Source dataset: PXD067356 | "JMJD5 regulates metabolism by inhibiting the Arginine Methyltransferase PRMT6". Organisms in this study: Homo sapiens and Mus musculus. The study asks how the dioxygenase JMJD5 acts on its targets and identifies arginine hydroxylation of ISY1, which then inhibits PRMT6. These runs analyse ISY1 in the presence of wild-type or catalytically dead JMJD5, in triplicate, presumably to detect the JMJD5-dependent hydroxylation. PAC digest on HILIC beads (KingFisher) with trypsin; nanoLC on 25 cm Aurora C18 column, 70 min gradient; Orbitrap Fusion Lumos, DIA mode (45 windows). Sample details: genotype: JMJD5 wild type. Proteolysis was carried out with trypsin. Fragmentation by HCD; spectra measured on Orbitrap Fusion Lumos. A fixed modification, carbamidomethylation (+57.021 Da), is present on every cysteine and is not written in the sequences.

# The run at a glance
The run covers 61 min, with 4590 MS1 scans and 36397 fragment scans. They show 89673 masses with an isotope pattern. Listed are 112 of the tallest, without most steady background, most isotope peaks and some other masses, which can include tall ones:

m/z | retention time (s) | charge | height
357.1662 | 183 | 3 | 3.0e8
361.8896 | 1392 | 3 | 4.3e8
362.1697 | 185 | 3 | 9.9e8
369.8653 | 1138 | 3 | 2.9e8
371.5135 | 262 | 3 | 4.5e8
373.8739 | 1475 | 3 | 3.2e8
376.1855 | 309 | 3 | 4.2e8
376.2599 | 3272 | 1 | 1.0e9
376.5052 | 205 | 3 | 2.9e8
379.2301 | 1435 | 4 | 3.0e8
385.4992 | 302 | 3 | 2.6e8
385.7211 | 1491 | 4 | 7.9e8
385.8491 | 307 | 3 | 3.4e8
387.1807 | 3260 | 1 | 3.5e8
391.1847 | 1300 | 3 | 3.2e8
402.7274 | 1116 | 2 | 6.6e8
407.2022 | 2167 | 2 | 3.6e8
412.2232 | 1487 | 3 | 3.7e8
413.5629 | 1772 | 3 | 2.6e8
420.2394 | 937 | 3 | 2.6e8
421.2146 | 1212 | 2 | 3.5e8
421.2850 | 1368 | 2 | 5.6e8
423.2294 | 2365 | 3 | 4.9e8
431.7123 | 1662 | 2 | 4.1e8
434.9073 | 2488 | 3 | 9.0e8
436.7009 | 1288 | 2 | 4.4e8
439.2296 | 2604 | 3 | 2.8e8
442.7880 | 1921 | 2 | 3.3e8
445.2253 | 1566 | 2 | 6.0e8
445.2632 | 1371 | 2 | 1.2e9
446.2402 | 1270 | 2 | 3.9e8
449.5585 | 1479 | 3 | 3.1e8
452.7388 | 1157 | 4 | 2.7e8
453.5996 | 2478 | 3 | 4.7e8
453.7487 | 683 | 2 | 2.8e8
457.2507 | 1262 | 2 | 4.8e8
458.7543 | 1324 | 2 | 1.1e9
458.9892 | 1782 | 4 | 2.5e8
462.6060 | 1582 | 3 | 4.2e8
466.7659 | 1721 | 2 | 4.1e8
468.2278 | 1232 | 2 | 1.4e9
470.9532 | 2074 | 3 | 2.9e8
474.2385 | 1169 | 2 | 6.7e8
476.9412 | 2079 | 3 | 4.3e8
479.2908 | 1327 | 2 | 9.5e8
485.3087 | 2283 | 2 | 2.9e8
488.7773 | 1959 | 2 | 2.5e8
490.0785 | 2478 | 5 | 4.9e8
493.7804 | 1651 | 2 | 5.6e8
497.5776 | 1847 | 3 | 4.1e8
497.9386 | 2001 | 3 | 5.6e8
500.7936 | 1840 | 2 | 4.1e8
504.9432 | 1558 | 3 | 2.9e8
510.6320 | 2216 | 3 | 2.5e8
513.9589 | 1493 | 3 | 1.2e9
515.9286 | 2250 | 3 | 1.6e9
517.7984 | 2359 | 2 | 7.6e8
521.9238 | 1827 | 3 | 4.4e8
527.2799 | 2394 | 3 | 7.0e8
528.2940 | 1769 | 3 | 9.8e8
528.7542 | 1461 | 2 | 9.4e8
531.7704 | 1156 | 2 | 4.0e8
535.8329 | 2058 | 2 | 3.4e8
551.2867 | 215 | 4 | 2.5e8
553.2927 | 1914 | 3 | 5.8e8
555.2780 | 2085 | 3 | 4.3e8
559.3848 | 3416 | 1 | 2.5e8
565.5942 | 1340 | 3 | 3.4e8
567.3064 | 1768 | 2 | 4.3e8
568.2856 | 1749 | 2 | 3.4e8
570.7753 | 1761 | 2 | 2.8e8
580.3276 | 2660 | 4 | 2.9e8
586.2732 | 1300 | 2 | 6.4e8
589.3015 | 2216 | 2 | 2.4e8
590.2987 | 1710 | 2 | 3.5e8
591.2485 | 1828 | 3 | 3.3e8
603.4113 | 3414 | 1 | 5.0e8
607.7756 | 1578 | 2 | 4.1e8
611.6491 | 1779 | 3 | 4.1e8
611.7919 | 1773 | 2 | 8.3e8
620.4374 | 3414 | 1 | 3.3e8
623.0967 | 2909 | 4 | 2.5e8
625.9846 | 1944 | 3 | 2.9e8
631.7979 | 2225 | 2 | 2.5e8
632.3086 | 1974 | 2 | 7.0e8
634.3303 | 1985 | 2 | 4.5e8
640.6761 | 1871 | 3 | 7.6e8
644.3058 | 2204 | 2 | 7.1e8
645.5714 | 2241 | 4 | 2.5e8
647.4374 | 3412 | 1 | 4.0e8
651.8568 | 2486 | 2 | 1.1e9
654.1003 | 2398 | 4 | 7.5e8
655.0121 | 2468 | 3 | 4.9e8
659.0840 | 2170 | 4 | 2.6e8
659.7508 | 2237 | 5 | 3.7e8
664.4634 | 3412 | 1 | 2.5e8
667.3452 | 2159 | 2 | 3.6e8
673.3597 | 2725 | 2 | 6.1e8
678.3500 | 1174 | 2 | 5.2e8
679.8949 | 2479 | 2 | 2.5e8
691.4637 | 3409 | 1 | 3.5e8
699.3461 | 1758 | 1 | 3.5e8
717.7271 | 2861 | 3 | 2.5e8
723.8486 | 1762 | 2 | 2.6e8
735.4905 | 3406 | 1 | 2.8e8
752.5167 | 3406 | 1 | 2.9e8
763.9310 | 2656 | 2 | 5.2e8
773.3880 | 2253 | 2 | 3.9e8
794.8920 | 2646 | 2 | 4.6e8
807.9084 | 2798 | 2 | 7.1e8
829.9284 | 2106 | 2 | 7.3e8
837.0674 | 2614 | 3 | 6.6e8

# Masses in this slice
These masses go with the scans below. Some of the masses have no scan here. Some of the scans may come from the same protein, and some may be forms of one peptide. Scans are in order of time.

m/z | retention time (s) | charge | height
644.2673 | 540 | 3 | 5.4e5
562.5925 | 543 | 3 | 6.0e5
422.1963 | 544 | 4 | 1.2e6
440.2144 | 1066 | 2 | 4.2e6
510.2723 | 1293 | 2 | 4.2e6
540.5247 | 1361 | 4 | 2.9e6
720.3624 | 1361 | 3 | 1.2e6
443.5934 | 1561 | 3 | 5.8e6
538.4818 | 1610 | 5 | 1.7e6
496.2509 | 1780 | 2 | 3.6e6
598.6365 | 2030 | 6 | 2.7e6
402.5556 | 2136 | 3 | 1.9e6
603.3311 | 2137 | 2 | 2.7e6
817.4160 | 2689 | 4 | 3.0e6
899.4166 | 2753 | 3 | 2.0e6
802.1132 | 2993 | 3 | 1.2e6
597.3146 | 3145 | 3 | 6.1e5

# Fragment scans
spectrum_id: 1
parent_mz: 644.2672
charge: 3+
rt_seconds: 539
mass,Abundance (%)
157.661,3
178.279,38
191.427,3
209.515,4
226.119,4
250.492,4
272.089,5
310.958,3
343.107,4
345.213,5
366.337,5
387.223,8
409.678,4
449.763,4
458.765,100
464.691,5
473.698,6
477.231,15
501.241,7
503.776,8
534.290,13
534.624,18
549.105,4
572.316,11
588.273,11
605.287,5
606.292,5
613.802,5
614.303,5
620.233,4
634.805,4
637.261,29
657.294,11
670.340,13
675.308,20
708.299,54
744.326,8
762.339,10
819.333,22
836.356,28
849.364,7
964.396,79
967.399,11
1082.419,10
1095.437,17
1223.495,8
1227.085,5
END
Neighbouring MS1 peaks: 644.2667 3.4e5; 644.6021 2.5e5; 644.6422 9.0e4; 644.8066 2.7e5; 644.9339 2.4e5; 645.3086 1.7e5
Peaks accounted for:
477.231  y4
637.261  y5
708.299  y6
836.356  y7
967.399  y8
1082.419  y9
501.241  b4
588.273  b5
675.308  b6
762.339  b7
849.364  b8
964.396  b9
1095.437  b10
1223.495  b11
620.233  y5-NH3
819.333  y7-NH3
409.678  y7-H2O++
657.294  b6-H2O
744.326  b7-H2O
473.698  b9-H2O++
Candidate peptides: {"RQTDSSSSDMQACSQDK": "near certain, 99%"}
Protein: Centrosome-associated protein 350 (CEP350, Q5VT06)

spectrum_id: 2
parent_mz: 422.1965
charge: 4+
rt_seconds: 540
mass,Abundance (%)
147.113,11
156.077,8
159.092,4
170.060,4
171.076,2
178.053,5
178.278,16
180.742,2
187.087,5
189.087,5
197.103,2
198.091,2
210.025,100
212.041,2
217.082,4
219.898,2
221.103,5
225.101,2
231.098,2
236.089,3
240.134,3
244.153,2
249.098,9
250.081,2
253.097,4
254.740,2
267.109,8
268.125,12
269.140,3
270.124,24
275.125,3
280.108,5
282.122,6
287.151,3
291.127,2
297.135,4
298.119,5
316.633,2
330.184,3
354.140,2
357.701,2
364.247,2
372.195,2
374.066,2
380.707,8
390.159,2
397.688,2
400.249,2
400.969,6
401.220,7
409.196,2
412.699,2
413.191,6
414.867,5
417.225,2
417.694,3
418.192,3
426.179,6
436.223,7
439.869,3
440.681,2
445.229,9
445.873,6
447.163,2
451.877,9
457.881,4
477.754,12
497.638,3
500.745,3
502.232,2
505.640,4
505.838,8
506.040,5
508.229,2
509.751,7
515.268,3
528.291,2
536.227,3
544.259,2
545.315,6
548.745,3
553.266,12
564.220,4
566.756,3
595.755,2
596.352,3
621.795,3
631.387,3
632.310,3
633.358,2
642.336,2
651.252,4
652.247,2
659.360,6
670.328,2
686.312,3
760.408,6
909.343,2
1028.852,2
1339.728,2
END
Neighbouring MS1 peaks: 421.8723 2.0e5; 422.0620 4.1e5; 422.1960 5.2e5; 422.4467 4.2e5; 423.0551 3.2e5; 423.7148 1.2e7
Peaks accounted for:
147.113  y1
545.315  y5
659.360  y6
330.184  y6++
760.408  y7
380.707  y7++
445.229  y8++
509.751  y9++
553.266  y10++
621.795  y11++
414.867  y11+++
686.312  y12++
457.881  y12+++
291.127  b4++
528.291  y5-NH3
642.336  y6-NH3
372.195  y7-NH3++
436.223  y8-H2O++
500.745  y9-H2O++
544.259  y10-H2O++
297.135  b2-H2O
298.119  b2-NH3
426.179  b3-H2O
564.220  b4-NH3
282.122  b4-H2O++
651.252  b5-NH3
390.159  b6-H2O++
909.343  b7-NH3
287.151  a2
417.694  p-H2O++++
354.140  internal EHS
159.092  imm. W
Candidate peptides: {"QWEHSEETNGRGQK": "near certain, 99%"}
Protein: Centrosome-associated protein 350 (CEP350, Q5VT06)

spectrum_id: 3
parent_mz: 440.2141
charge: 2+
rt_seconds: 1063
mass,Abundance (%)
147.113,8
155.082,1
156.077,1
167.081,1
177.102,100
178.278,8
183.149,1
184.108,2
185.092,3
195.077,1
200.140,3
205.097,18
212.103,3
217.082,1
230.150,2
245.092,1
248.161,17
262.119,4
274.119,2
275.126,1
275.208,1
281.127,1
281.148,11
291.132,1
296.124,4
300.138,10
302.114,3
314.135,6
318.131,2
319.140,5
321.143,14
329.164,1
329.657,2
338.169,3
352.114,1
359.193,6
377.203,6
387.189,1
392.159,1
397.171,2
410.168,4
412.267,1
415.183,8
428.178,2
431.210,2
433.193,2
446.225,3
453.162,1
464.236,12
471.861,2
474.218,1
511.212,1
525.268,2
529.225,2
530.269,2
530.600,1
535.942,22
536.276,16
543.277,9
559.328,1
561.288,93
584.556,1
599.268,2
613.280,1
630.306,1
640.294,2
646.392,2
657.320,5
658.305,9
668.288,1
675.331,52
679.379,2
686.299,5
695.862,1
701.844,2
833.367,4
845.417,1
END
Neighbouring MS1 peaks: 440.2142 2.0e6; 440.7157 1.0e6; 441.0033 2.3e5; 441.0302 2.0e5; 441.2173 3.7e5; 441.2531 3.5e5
Peaks accounted for:
147.113  y1
248.161  y2
377.203  y3
464.236  y4
561.288  y5
281.148  y5++
675.331  y6
338.169  y6++
205.097  b2
319.140  b3
230.150  y2-H2O
359.193  y3-H2O
446.225  y4-H2O
543.277  y5-H2O
657.320  y6-H2O
658.305  y6-NH3
329.164  y6-H2O++
329.657  y6-NH3++
302.114  b3-NH3
177.102  a2
431.210  p-H2O++
167.081  internal PS-H2O
184.108  internal NP-CO
185.092  internal PS
212.103  internal NP
217.082  internal SE
262.119  internal FN
296.124  internal PSE-H2O
314.135  internal PSE
318.131  internal SET
415.183  internal PSET
428.178  internal NPSE
Candidate peptides: {"GFNPSETK": "near certain, 99%"}
Protein: Centrosome-associated protein 350 (CEP350, Q5VT06)

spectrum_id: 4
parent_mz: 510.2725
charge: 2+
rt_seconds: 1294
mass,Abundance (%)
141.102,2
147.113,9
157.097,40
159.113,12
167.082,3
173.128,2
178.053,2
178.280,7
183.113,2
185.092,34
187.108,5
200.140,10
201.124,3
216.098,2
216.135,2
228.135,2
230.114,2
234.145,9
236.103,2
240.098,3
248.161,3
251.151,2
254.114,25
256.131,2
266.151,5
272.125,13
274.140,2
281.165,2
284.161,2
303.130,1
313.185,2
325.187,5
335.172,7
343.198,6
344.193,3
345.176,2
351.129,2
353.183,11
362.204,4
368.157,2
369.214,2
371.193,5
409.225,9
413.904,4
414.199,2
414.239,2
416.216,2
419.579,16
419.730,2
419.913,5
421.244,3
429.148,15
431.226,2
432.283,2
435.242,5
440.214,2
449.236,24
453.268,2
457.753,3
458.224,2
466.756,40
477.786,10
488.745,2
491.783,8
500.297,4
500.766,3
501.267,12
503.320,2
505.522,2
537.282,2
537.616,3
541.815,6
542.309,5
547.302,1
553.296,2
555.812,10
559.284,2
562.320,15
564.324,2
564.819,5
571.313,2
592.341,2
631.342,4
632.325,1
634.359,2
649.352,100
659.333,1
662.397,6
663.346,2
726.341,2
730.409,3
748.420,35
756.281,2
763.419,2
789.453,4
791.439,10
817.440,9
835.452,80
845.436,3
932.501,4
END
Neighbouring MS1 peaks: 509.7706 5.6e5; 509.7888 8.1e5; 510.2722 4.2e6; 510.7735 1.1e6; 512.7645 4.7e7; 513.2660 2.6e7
Peaks accounted for:
147.113  y1
234.145  y2
362.204  y3
449.236  y4
562.320  y5
649.352  y6
748.420  y7
835.452  y8
932.501  y9
466.756  y9++
185.092  b2
272.125  b3
371.193  b4
458.224  b5
571.313  b6
216.135  y2-H2O
344.193  y3-H2O
345.176  y3-NH3
431.226  y4-H2O
631.342  y6-H2O
632.325  y6-NH3
730.409  y7-H2O
817.440  y8-H2O
409.225  y8-H2O++
457.753  y9-H2O++
167.082  b2-H2O
254.114  b3-H2O
353.183  b4-H2O
440.214  b5-H2O
553.296  b6-H2O
157.097  a2
343.198  a4
501.267  p-H2O++
159.113  internal SV-CO
173.128  internal SL-CO
183.113  internal SL-H2O
187.108  internal SV
201.124  internal SL
216.098  internal SQ
256.131  internal SVS-H2O
266.151  internal PSV-H2O
274.140  internal SVS
284.161  internal PSV
303.130  internal SQS
416.216  internal SLSQ
Candidate peptides: {"SPSVSLSQSK": "near certain, 99%"}
Protein: Centrosome-associated protein 350 (CEP350, Q5VT06)

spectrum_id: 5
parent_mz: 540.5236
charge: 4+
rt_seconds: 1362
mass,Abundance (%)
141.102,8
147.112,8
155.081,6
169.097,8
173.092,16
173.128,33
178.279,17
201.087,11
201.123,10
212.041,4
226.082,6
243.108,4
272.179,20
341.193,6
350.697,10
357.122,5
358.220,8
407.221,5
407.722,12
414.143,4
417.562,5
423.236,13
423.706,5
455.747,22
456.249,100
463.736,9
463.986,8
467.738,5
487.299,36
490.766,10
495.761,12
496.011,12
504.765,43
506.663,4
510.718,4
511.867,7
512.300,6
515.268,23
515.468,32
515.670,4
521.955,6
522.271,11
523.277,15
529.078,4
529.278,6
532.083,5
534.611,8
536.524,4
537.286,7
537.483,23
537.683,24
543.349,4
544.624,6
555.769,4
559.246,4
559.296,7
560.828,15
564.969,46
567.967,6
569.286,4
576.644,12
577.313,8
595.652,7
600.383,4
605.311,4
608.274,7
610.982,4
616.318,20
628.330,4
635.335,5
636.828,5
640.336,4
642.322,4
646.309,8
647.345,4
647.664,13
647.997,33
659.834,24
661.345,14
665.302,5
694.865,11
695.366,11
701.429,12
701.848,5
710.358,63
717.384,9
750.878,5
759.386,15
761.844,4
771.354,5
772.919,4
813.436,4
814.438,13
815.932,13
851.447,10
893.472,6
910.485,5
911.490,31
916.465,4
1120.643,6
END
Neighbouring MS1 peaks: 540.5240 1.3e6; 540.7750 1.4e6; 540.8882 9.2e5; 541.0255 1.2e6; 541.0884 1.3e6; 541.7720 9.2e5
Peaks accounted for:
147.112  y1
647.345  y5
694.865  y11++
759.386  y12++
815.932  y13++
851.447  y14++
567.967  y14+++
610.982  y15+++
201.087  b2
771.354  b7
750.878  y12-NH3++
173.092  a2
695.366  y11++ isotope
Candidate peptides: {"AEQEALESQRQLEETRNK": "very likely, 90%"}
Protein: Centrosome-associated protein 350 (CEP350, Q5VT06)

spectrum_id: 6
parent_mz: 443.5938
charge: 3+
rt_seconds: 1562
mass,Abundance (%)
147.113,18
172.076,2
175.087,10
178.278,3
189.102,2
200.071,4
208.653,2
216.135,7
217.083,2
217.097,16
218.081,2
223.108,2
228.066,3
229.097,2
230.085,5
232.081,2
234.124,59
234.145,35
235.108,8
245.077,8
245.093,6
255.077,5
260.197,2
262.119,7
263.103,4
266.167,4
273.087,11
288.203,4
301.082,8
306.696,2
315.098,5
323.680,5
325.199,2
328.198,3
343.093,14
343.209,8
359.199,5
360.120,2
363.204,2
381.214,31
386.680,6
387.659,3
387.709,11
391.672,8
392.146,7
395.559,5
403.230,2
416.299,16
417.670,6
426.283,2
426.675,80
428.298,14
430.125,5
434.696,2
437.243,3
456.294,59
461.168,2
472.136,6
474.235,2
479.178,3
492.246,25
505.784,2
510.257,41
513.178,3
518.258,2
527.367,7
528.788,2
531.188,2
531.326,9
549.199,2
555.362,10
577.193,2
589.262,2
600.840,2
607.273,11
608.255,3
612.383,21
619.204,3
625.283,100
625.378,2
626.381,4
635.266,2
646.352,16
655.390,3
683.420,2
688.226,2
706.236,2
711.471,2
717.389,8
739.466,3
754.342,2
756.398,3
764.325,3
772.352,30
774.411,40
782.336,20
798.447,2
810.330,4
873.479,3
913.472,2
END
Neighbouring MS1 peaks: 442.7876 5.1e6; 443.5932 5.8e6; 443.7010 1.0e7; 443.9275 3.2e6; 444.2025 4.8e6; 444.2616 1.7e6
Peaks accounted for:
147.113  y1
416.299  y3
208.653  y3++
531.326  y4
266.167  y4++
646.352  y5
323.680  y5++
717.389  y6
359.199  y6++
774.411  y7
387.709  y7++
873.479  y8
437.243  y8++
343.209  b3
456.294  b4
555.362  b5
612.383  b6
306.696  b6++
683.420  b7
798.447  b8
913.472  b9
756.398  y7-H2O
528.788  y10-NH3++
325.199  b3-H2O
428.298  a4
527.367  a5
Candidate peptides: {"RVSLVGADDLRK": "near certain, 99%"}
Protein: Protein scribble homolog (SCRIB, Q14160)
Probable second peptide in the scan: NFDEFSK [z=2] - y2 234.145, b2 262.119, y3 381.214, y4 510.257, y5 625.283, y6 772.352

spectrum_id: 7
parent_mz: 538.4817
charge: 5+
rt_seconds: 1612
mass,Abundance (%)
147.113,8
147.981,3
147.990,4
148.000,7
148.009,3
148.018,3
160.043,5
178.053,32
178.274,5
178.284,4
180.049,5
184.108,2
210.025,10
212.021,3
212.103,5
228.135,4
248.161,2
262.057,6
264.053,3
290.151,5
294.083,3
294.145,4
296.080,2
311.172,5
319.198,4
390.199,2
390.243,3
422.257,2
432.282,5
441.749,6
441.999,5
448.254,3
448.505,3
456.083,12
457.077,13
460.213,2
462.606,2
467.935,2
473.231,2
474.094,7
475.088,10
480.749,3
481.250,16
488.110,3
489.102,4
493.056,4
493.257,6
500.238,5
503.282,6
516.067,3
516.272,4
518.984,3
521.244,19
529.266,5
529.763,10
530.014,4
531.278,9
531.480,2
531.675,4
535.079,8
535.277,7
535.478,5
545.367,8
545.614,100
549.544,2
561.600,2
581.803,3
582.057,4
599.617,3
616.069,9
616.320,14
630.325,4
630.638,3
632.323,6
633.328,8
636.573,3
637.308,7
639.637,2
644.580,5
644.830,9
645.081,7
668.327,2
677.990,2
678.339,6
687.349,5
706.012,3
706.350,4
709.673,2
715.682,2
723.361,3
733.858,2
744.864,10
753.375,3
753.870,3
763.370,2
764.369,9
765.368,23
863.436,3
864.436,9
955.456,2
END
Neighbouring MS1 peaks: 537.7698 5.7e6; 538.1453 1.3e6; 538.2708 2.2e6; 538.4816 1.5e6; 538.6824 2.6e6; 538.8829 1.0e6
Peaks accounted for:
147.113  y1
248.161  y2
319.198  y3
432.282  y4
545.367  y5
390.243  y7++
493.056  y21^5
228.135  b2
955.456  b16++
637.308  b16+++
535.079  p-NH3^5
493.257  y21^5 isotope
535.277  p-NH3^5 isotope
535.478  p-NH3^5 2nd isotope
Candidate peptides: {"INHEGEVNRARYMPQNPHIIATK": "very likely, 90%"}
Protein: Histone-binding protein RBBP7 (RBBP7, Q16576)
Probable second peptide in the scan: NPVMELNEK [z=2] - b2 212.103, b3 311.172, y3 390.199, y4 503.282, y5 632.323, y6 763.370

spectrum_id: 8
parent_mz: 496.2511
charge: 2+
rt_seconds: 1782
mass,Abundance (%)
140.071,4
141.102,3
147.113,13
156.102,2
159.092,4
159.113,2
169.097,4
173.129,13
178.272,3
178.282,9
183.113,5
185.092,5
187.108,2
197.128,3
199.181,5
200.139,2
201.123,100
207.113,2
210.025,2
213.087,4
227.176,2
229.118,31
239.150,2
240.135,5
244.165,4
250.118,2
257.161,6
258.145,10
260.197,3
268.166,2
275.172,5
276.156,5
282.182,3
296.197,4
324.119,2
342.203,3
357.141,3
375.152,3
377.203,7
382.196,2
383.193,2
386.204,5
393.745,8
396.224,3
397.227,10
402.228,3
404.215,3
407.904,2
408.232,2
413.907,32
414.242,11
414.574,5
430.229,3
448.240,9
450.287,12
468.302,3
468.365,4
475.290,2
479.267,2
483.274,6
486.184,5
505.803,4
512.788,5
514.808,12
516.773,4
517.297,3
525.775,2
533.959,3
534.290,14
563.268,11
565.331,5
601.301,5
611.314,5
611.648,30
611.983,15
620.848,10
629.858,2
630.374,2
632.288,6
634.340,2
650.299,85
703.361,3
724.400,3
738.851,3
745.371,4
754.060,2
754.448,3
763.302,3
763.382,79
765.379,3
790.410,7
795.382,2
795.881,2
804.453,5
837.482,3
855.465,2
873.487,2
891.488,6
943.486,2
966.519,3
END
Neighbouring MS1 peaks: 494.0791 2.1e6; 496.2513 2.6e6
Peaks accounted for:
147.113  y1
276.156  y2
377.203  y3
448.240  y4
563.268  y5
650.299  y6
763.382  y7
382.196  y7++
229.118  b2
342.203  b3
258.145  y2-H2O
430.229  y4-H2O
632.288  y6-H2O
745.371  y7-H2O
201.123  a2
199.181  internal LI-CO
227.176  internal LI
375.152  internal SDAT
Candidate peptides: {"DLISDATEK": "near certain, 99%"}
Protein: Centrosome-associated protein 350 (CEP350, Q5VT06)

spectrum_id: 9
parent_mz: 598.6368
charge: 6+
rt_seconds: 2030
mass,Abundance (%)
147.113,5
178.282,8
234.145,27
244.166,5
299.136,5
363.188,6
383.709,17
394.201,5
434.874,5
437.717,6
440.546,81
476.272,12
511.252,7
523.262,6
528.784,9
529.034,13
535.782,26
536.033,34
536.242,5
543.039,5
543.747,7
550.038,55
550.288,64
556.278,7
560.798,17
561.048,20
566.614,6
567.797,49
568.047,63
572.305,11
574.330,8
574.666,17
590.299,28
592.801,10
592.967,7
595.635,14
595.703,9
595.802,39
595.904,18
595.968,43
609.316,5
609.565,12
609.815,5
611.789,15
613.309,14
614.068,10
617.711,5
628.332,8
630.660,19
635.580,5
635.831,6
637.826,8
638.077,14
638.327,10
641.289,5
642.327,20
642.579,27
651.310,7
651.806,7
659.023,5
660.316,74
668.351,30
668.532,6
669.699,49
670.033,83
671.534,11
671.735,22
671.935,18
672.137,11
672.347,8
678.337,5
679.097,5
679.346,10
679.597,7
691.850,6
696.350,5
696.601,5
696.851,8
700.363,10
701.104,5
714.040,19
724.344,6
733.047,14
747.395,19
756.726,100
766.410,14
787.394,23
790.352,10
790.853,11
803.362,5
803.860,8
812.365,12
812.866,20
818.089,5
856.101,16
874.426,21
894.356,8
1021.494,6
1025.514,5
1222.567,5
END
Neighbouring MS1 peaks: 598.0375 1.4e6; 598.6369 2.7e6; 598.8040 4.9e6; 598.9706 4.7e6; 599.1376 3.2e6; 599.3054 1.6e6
Peaks accounted for:
147.113  y1
234.145  y2
363.188  y3
476.272  y4
700.363  y6
787.394  y7
394.201  y7++
874.426  y8
437.717  y8++
1021.494  y9
511.252  y9++
1222.567  y11
611.789  y11++
660.316  y12++
440.546  y12+++
724.344  y14++
566.614  y16+++
613.309  b5
523.262  b8++
628.332  b10++
630.660  b15+++
668.351  b16+++
714.040  b17+++
733.047  b18+++
756.726  b19+++
818.089  b21+++
856.101  b22+++
651.310  y12-H2O++
651.806  y12-NH3++
595.635  p-H2O^6
595.802  p-NH3^6
299.136  internal PSN
595.968  p-NH3^6 isotope
Candidate peptides: {"NNRVEFREPLVSYREIHGAPSNFSSSHLESK": "near certain, 99%"}
Protein: Centrosome-associated protein 350 (CEP350, Q5VT06)

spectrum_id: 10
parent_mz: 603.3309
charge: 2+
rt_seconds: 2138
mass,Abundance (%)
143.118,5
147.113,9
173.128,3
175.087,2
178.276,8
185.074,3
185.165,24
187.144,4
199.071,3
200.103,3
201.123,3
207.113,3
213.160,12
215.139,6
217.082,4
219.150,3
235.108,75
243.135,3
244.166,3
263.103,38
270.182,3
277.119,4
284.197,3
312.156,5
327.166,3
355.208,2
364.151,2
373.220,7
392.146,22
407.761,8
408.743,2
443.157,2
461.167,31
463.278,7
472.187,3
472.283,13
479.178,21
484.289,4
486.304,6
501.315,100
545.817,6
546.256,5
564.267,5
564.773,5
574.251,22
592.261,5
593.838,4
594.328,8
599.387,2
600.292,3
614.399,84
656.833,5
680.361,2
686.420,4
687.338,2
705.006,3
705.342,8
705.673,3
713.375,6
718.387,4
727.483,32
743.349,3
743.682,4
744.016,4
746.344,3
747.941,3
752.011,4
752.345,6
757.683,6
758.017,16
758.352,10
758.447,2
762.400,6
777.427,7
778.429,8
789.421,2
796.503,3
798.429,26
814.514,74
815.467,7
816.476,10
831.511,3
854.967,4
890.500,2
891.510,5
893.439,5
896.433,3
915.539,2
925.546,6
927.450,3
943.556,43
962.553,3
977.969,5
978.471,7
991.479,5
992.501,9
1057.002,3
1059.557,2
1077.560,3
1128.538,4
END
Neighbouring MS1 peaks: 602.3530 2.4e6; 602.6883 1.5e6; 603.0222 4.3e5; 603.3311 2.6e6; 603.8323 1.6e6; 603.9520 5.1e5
Peaks accounted for:
147.113  y1
501.315  y4
614.399  y5
727.483  y6
814.514  y7
407.761  y7++
943.556  y8
472.283  y8++
545.817  y9++
263.103  b2
392.146  b3
479.178  b4
592.261  b5
705.342  b6
1059.557  b9
484.289  y4-NH3
796.503  y7-H2O
925.546  y8-H2O
463.278  y8-H2O++
461.167  b4-H2O
574.251  b5-H2O
687.338  b6-H2O
235.108  a2
364.151  a3
564.267  a5
594.328  p-H2O++
173.128  internal SI-CO
199.071  internal ES-H2O
201.123  internal SI
217.082  internal ES
277.119  internal FE
355.208  internal PTR
Candidate peptides: {"DFESILPTRK": "near certain, 99%"}
Protein: Centrosome-associated protein 350 (CEP350, Q5VT06)

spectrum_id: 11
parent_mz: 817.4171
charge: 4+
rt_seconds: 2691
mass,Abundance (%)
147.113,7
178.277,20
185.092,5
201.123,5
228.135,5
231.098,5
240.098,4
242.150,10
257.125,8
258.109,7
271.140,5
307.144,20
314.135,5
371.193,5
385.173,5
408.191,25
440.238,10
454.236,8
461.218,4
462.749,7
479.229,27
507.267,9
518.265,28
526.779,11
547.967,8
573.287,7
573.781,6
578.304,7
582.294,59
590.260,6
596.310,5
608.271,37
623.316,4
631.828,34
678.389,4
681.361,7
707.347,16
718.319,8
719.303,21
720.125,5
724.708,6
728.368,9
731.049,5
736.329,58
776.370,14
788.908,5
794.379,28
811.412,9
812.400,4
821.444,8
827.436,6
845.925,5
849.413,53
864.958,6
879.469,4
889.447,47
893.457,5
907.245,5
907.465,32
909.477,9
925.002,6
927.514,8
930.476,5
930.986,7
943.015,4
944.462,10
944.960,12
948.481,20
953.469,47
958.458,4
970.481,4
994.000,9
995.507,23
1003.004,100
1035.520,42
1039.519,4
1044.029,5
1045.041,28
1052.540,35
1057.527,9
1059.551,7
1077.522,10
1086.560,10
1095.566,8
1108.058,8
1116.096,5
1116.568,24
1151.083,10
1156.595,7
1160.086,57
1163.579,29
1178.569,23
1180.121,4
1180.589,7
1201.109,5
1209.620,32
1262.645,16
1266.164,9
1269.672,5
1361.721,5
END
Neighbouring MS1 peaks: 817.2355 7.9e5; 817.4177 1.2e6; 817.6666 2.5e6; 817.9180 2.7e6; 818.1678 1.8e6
Peaks accounted for:
147.113  y1
307.144  y2
408.191  y3
479.229  y4
608.271  y5
736.329  y6
849.413  y7
948.481  y8
1077.522  y9
1178.569  y10
845.925  y14++
889.447  y15++
953.469  y16++
1003.004  y17++
1052.540  y18++
1116.568  y19++
1180.589  y20++
271.140  b3
507.267  b5
578.304  b6
707.347  b7
794.379  b8
907.465  b9
454.236  b9++
1035.520  b10
518.265  b10++
1163.579  b11
582.294  b11++
1262.645  b12
631.828  b12++
1361.721  b13
681.361  b13++
788.908  b15++
930.986  b17++
995.507  b18++
1045.041  b19++
1095.566  b20++
1160.086  b21++
1209.620  b22++
1266.164  b23++
461.218  y4-H2O
590.260  y5-H2O
718.319  y6-H2O
719.303  y6-NH3
930.476  y8-H2O
944.462  y16-H2O++
944.960  y16-NH3++
994.000  y17-H2O++
1044.029  y18-NH3++
1108.058  y19-NH3++
776.370  b8-H2O
573.287  b11-H2O++
573.781  b11-NH3++
623.316  b12-NH3++
1086.560  b20-H2O++
1151.083  b21-H2O++
1201.109  b22-NH3++
879.469  a9
201.123  internal SL
228.135  internal QV
231.098  internal TE
240.098  internal QE-H2O
242.150  internal LQ
257.125  internal QQ
258.109  internal QE
371.193  internal LQE
Candidate peptides: {"AAQVHAESLQQVVQSQREVTEVLQEATCK": "near certain, 99%"}
Protein: Centrosome-associated protein 350 (CEP350, Q5VT06)

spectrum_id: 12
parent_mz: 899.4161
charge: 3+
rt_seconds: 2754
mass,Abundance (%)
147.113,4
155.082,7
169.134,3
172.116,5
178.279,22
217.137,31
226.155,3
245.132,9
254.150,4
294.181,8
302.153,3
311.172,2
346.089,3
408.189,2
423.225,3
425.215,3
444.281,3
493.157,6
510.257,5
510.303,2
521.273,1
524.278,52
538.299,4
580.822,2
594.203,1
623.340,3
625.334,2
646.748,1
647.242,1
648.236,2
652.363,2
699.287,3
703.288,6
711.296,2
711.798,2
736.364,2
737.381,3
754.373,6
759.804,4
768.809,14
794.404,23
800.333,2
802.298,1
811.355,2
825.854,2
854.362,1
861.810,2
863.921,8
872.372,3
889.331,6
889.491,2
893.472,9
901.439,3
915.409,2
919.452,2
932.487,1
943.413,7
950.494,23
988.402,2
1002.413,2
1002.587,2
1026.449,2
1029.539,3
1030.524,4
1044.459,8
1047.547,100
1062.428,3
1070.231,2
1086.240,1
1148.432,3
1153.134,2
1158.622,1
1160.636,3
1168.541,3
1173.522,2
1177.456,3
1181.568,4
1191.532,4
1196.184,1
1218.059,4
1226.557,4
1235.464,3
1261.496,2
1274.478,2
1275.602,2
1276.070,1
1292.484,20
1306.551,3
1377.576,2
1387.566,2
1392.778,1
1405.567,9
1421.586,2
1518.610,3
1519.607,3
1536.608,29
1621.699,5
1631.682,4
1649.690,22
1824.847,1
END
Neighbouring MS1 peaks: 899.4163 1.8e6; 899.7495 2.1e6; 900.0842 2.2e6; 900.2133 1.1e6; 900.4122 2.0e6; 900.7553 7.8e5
Peaks accounted for:
147.113  y1
294.181  y2
423.225  y3
510.257  y4
623.340  y5
737.381  y6
794.404  y7
893.472  y8
950.494  y9
1047.547  y10
524.278  y10++
1160.636  y11
580.822  y11++
1226.557  y23++
245.132  b2
302.153  b3
872.372  b8
943.413  b9
1044.459  b10
1191.532  b11
1306.551  b12
1421.586  b13
711.296  b13++
1536.608  b14
768.809  b14++
1649.690  b15
932.487  y9-H2O
1029.539  y10-H2O
1030.524  y10-NH3
854.362  b8-H2O
1026.449  b10-H2O
1173.522  b11-H2O
1518.610  b14-H2O
759.804  b14-H2O++
1631.682  b15-H2O
217.137  a2
1621.699  a15
155.082  internal PG
254.150  internal PGV
311.172  internal PGVG
346.089  internal DDD
425.215  internal PGVGN
493.157  internal FDDD
538.299  internal PGVGNL
711.798  b13++ isotope
1519.607  b14-H2O isotope
Candidate peptides: {"MLGSCVSHATFDDDLPGVGNLSEFK": "near certain, 99%"}
Protein: Centrosome-associated protein 350 (CEP350, Q5VT06)

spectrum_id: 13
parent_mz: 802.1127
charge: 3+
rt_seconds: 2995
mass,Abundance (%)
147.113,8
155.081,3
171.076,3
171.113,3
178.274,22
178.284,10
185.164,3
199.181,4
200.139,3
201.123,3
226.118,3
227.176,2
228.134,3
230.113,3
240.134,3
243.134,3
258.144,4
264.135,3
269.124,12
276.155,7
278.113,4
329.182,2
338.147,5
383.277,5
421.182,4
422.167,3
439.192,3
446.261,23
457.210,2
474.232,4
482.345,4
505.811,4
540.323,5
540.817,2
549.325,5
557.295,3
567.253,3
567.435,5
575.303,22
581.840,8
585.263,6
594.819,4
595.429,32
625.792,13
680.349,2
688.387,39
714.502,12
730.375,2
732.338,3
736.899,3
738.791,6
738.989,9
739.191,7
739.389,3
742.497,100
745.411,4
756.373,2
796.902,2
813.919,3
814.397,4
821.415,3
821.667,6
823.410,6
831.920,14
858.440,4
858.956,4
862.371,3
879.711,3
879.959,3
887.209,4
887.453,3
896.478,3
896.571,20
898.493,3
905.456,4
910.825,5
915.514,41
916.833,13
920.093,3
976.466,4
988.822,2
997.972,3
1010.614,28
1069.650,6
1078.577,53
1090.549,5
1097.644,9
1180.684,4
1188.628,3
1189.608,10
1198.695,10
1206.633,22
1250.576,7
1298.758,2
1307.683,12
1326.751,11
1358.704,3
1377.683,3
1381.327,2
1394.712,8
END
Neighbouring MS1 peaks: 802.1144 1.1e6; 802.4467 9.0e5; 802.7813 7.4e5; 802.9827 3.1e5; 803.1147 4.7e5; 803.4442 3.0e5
Peaks accounted for:
147.113  y1
276.155  y2
446.261  y4
575.303  y5
688.387  y6
915.514  y8
1078.577  y9
1206.633  y10
1307.683  y11
1394.712  y12
831.920  y15++
905.456  y16++
227.176  b2
383.277  b3
482.345  b4
595.429  b5
742.497  b6
896.571  b8
1010.614  b9
505.811  b9++
1097.644  b10
549.325  b10++
1198.695  b11
1326.751  b12
745.411  b13++
258.144  y2-H2O
557.295  y5-H2O
898.493  y8-NH3
1188.628  y10-H2O
1189.608  y10-NH3
594.819  y10-H2O++
1377.683  y12-NH3
823.410  y15-NH3++
540.323  b10-H2O++
540.817  b10-NH3++
1180.684  b11-H2O
736.899  b13-NH3++
199.181  a2
567.435  a5
714.502  a6
1069.650  a10
1298.758  a12
155.081  internal PG
171.113  internal GL
200.139  internal NI-CO
228.134  internal NI
230.113  internal TQ
243.134  internal LE
269.124  internal PGN
278.113  internal YN
585.263  internal PGNSTQ
Candidate peptides: {"IIRVLFPGNSTQYNILEGLEK": "near certain, 99%"}
Protein: Microtubule-associated protein 1B (MAP1B, P46821)

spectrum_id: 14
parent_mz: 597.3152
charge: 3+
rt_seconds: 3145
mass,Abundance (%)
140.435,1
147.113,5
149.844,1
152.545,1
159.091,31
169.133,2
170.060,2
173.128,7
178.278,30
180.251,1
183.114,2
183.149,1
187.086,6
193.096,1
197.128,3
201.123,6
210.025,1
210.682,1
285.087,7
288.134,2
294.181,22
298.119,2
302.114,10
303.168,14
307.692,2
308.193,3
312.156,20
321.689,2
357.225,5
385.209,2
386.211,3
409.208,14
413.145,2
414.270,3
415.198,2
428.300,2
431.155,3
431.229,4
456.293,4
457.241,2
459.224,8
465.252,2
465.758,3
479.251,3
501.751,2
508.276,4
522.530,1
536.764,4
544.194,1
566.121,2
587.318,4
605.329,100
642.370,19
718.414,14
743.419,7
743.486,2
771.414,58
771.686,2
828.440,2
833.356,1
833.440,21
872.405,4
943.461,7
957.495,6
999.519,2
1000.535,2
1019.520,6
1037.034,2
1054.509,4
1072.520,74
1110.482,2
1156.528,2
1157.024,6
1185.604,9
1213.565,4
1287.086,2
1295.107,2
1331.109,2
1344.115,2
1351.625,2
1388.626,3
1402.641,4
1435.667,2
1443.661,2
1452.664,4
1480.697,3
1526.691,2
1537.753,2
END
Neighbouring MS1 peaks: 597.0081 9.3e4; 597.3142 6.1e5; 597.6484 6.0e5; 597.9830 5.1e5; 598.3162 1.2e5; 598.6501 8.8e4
Peaks accounted for:
147.113  y1
294.181  y2
409.208  y3
508.276  y4
605.329  y5
303.168  y5++
718.414  y6
833.440  y7
1019.520  y8
201.123  b2
357.225  b3
456.293  b4
642.370  b5
321.689  b5++
771.414  b6
386.211  b6++
957.495  b7
479.251  b7++
1072.520  b8
536.764  b8++
1185.604  b9
587.318  y5-H2O
501.751  y8-NH3++
183.114  b2-H2O
1054.509  b8-H2O
173.128  a2
428.300  a4
743.419  a6
169.133  internal PV-CO
197.128  internal PV
302.114  internal WD
312.156  internal PVD
413.145  internal EWD-H2O
415.198  internal VWE
431.155  internal EWD
459.224  internal PVDF
159.091  imm. W
Candidate peptides: {"SLRVWEWDIPVDFK": "near certain, 99%"}
Protein: Pre-mRNA-processing factor 17 (CDC40, O60508)

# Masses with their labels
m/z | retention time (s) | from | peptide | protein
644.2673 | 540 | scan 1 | RQTDSSSSDMQACSQDK | CEP350
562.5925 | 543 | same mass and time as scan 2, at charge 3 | QWEHSEETNGRGQK | CEP350
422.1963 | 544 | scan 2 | QWEHSEETNGRGQK | CEP350
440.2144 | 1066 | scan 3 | GFNPSETK | CEP350
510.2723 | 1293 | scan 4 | SPSVSLSQSK | CEP350
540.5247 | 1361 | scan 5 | AEQEALESQRQLEETRNK | CEP350
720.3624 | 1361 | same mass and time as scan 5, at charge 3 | AEQEALESQRQLEETRNK | CEP350
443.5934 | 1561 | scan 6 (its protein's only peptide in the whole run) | RVSLVGADDLRK | SCRIB (rests on one peptide)
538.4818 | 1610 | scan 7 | INHEGEVNRARYMPQNPHIIATK | RBBP7
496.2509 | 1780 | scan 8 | DLISDATEK | CEP350
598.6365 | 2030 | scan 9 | NNRVEFREPLVSYREIHGAPSNFSSSHLESK | CEP350
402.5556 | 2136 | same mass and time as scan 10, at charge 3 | DFESILPTRK | CEP350
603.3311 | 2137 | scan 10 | DFESILPTRK | CEP350
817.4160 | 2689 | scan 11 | AAQVHAESLQQVVQSQREVTEVLQEATCK | CEP350
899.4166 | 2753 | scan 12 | MLGSCVSHATFDDDLPGVGNLSEFK | CEP350
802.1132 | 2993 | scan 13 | IIRVLFPGNSTQYNILEGLEK | MAP1B
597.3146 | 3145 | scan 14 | SLRVWEWDIPVDFK | CDC40

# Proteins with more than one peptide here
- Scans 1, 2, 3, 4, 5, 8, 9, 10, 11 and 12: 10 peptides of Centrosome-associated protein 350 (CEP350, Q5VT06). These scans cover residues 119-149, 292-305, 340-347, 774-783, 896-920, 954-970, 1387-1433, 1502-1511 and 2668-2676 of its 3117 residues.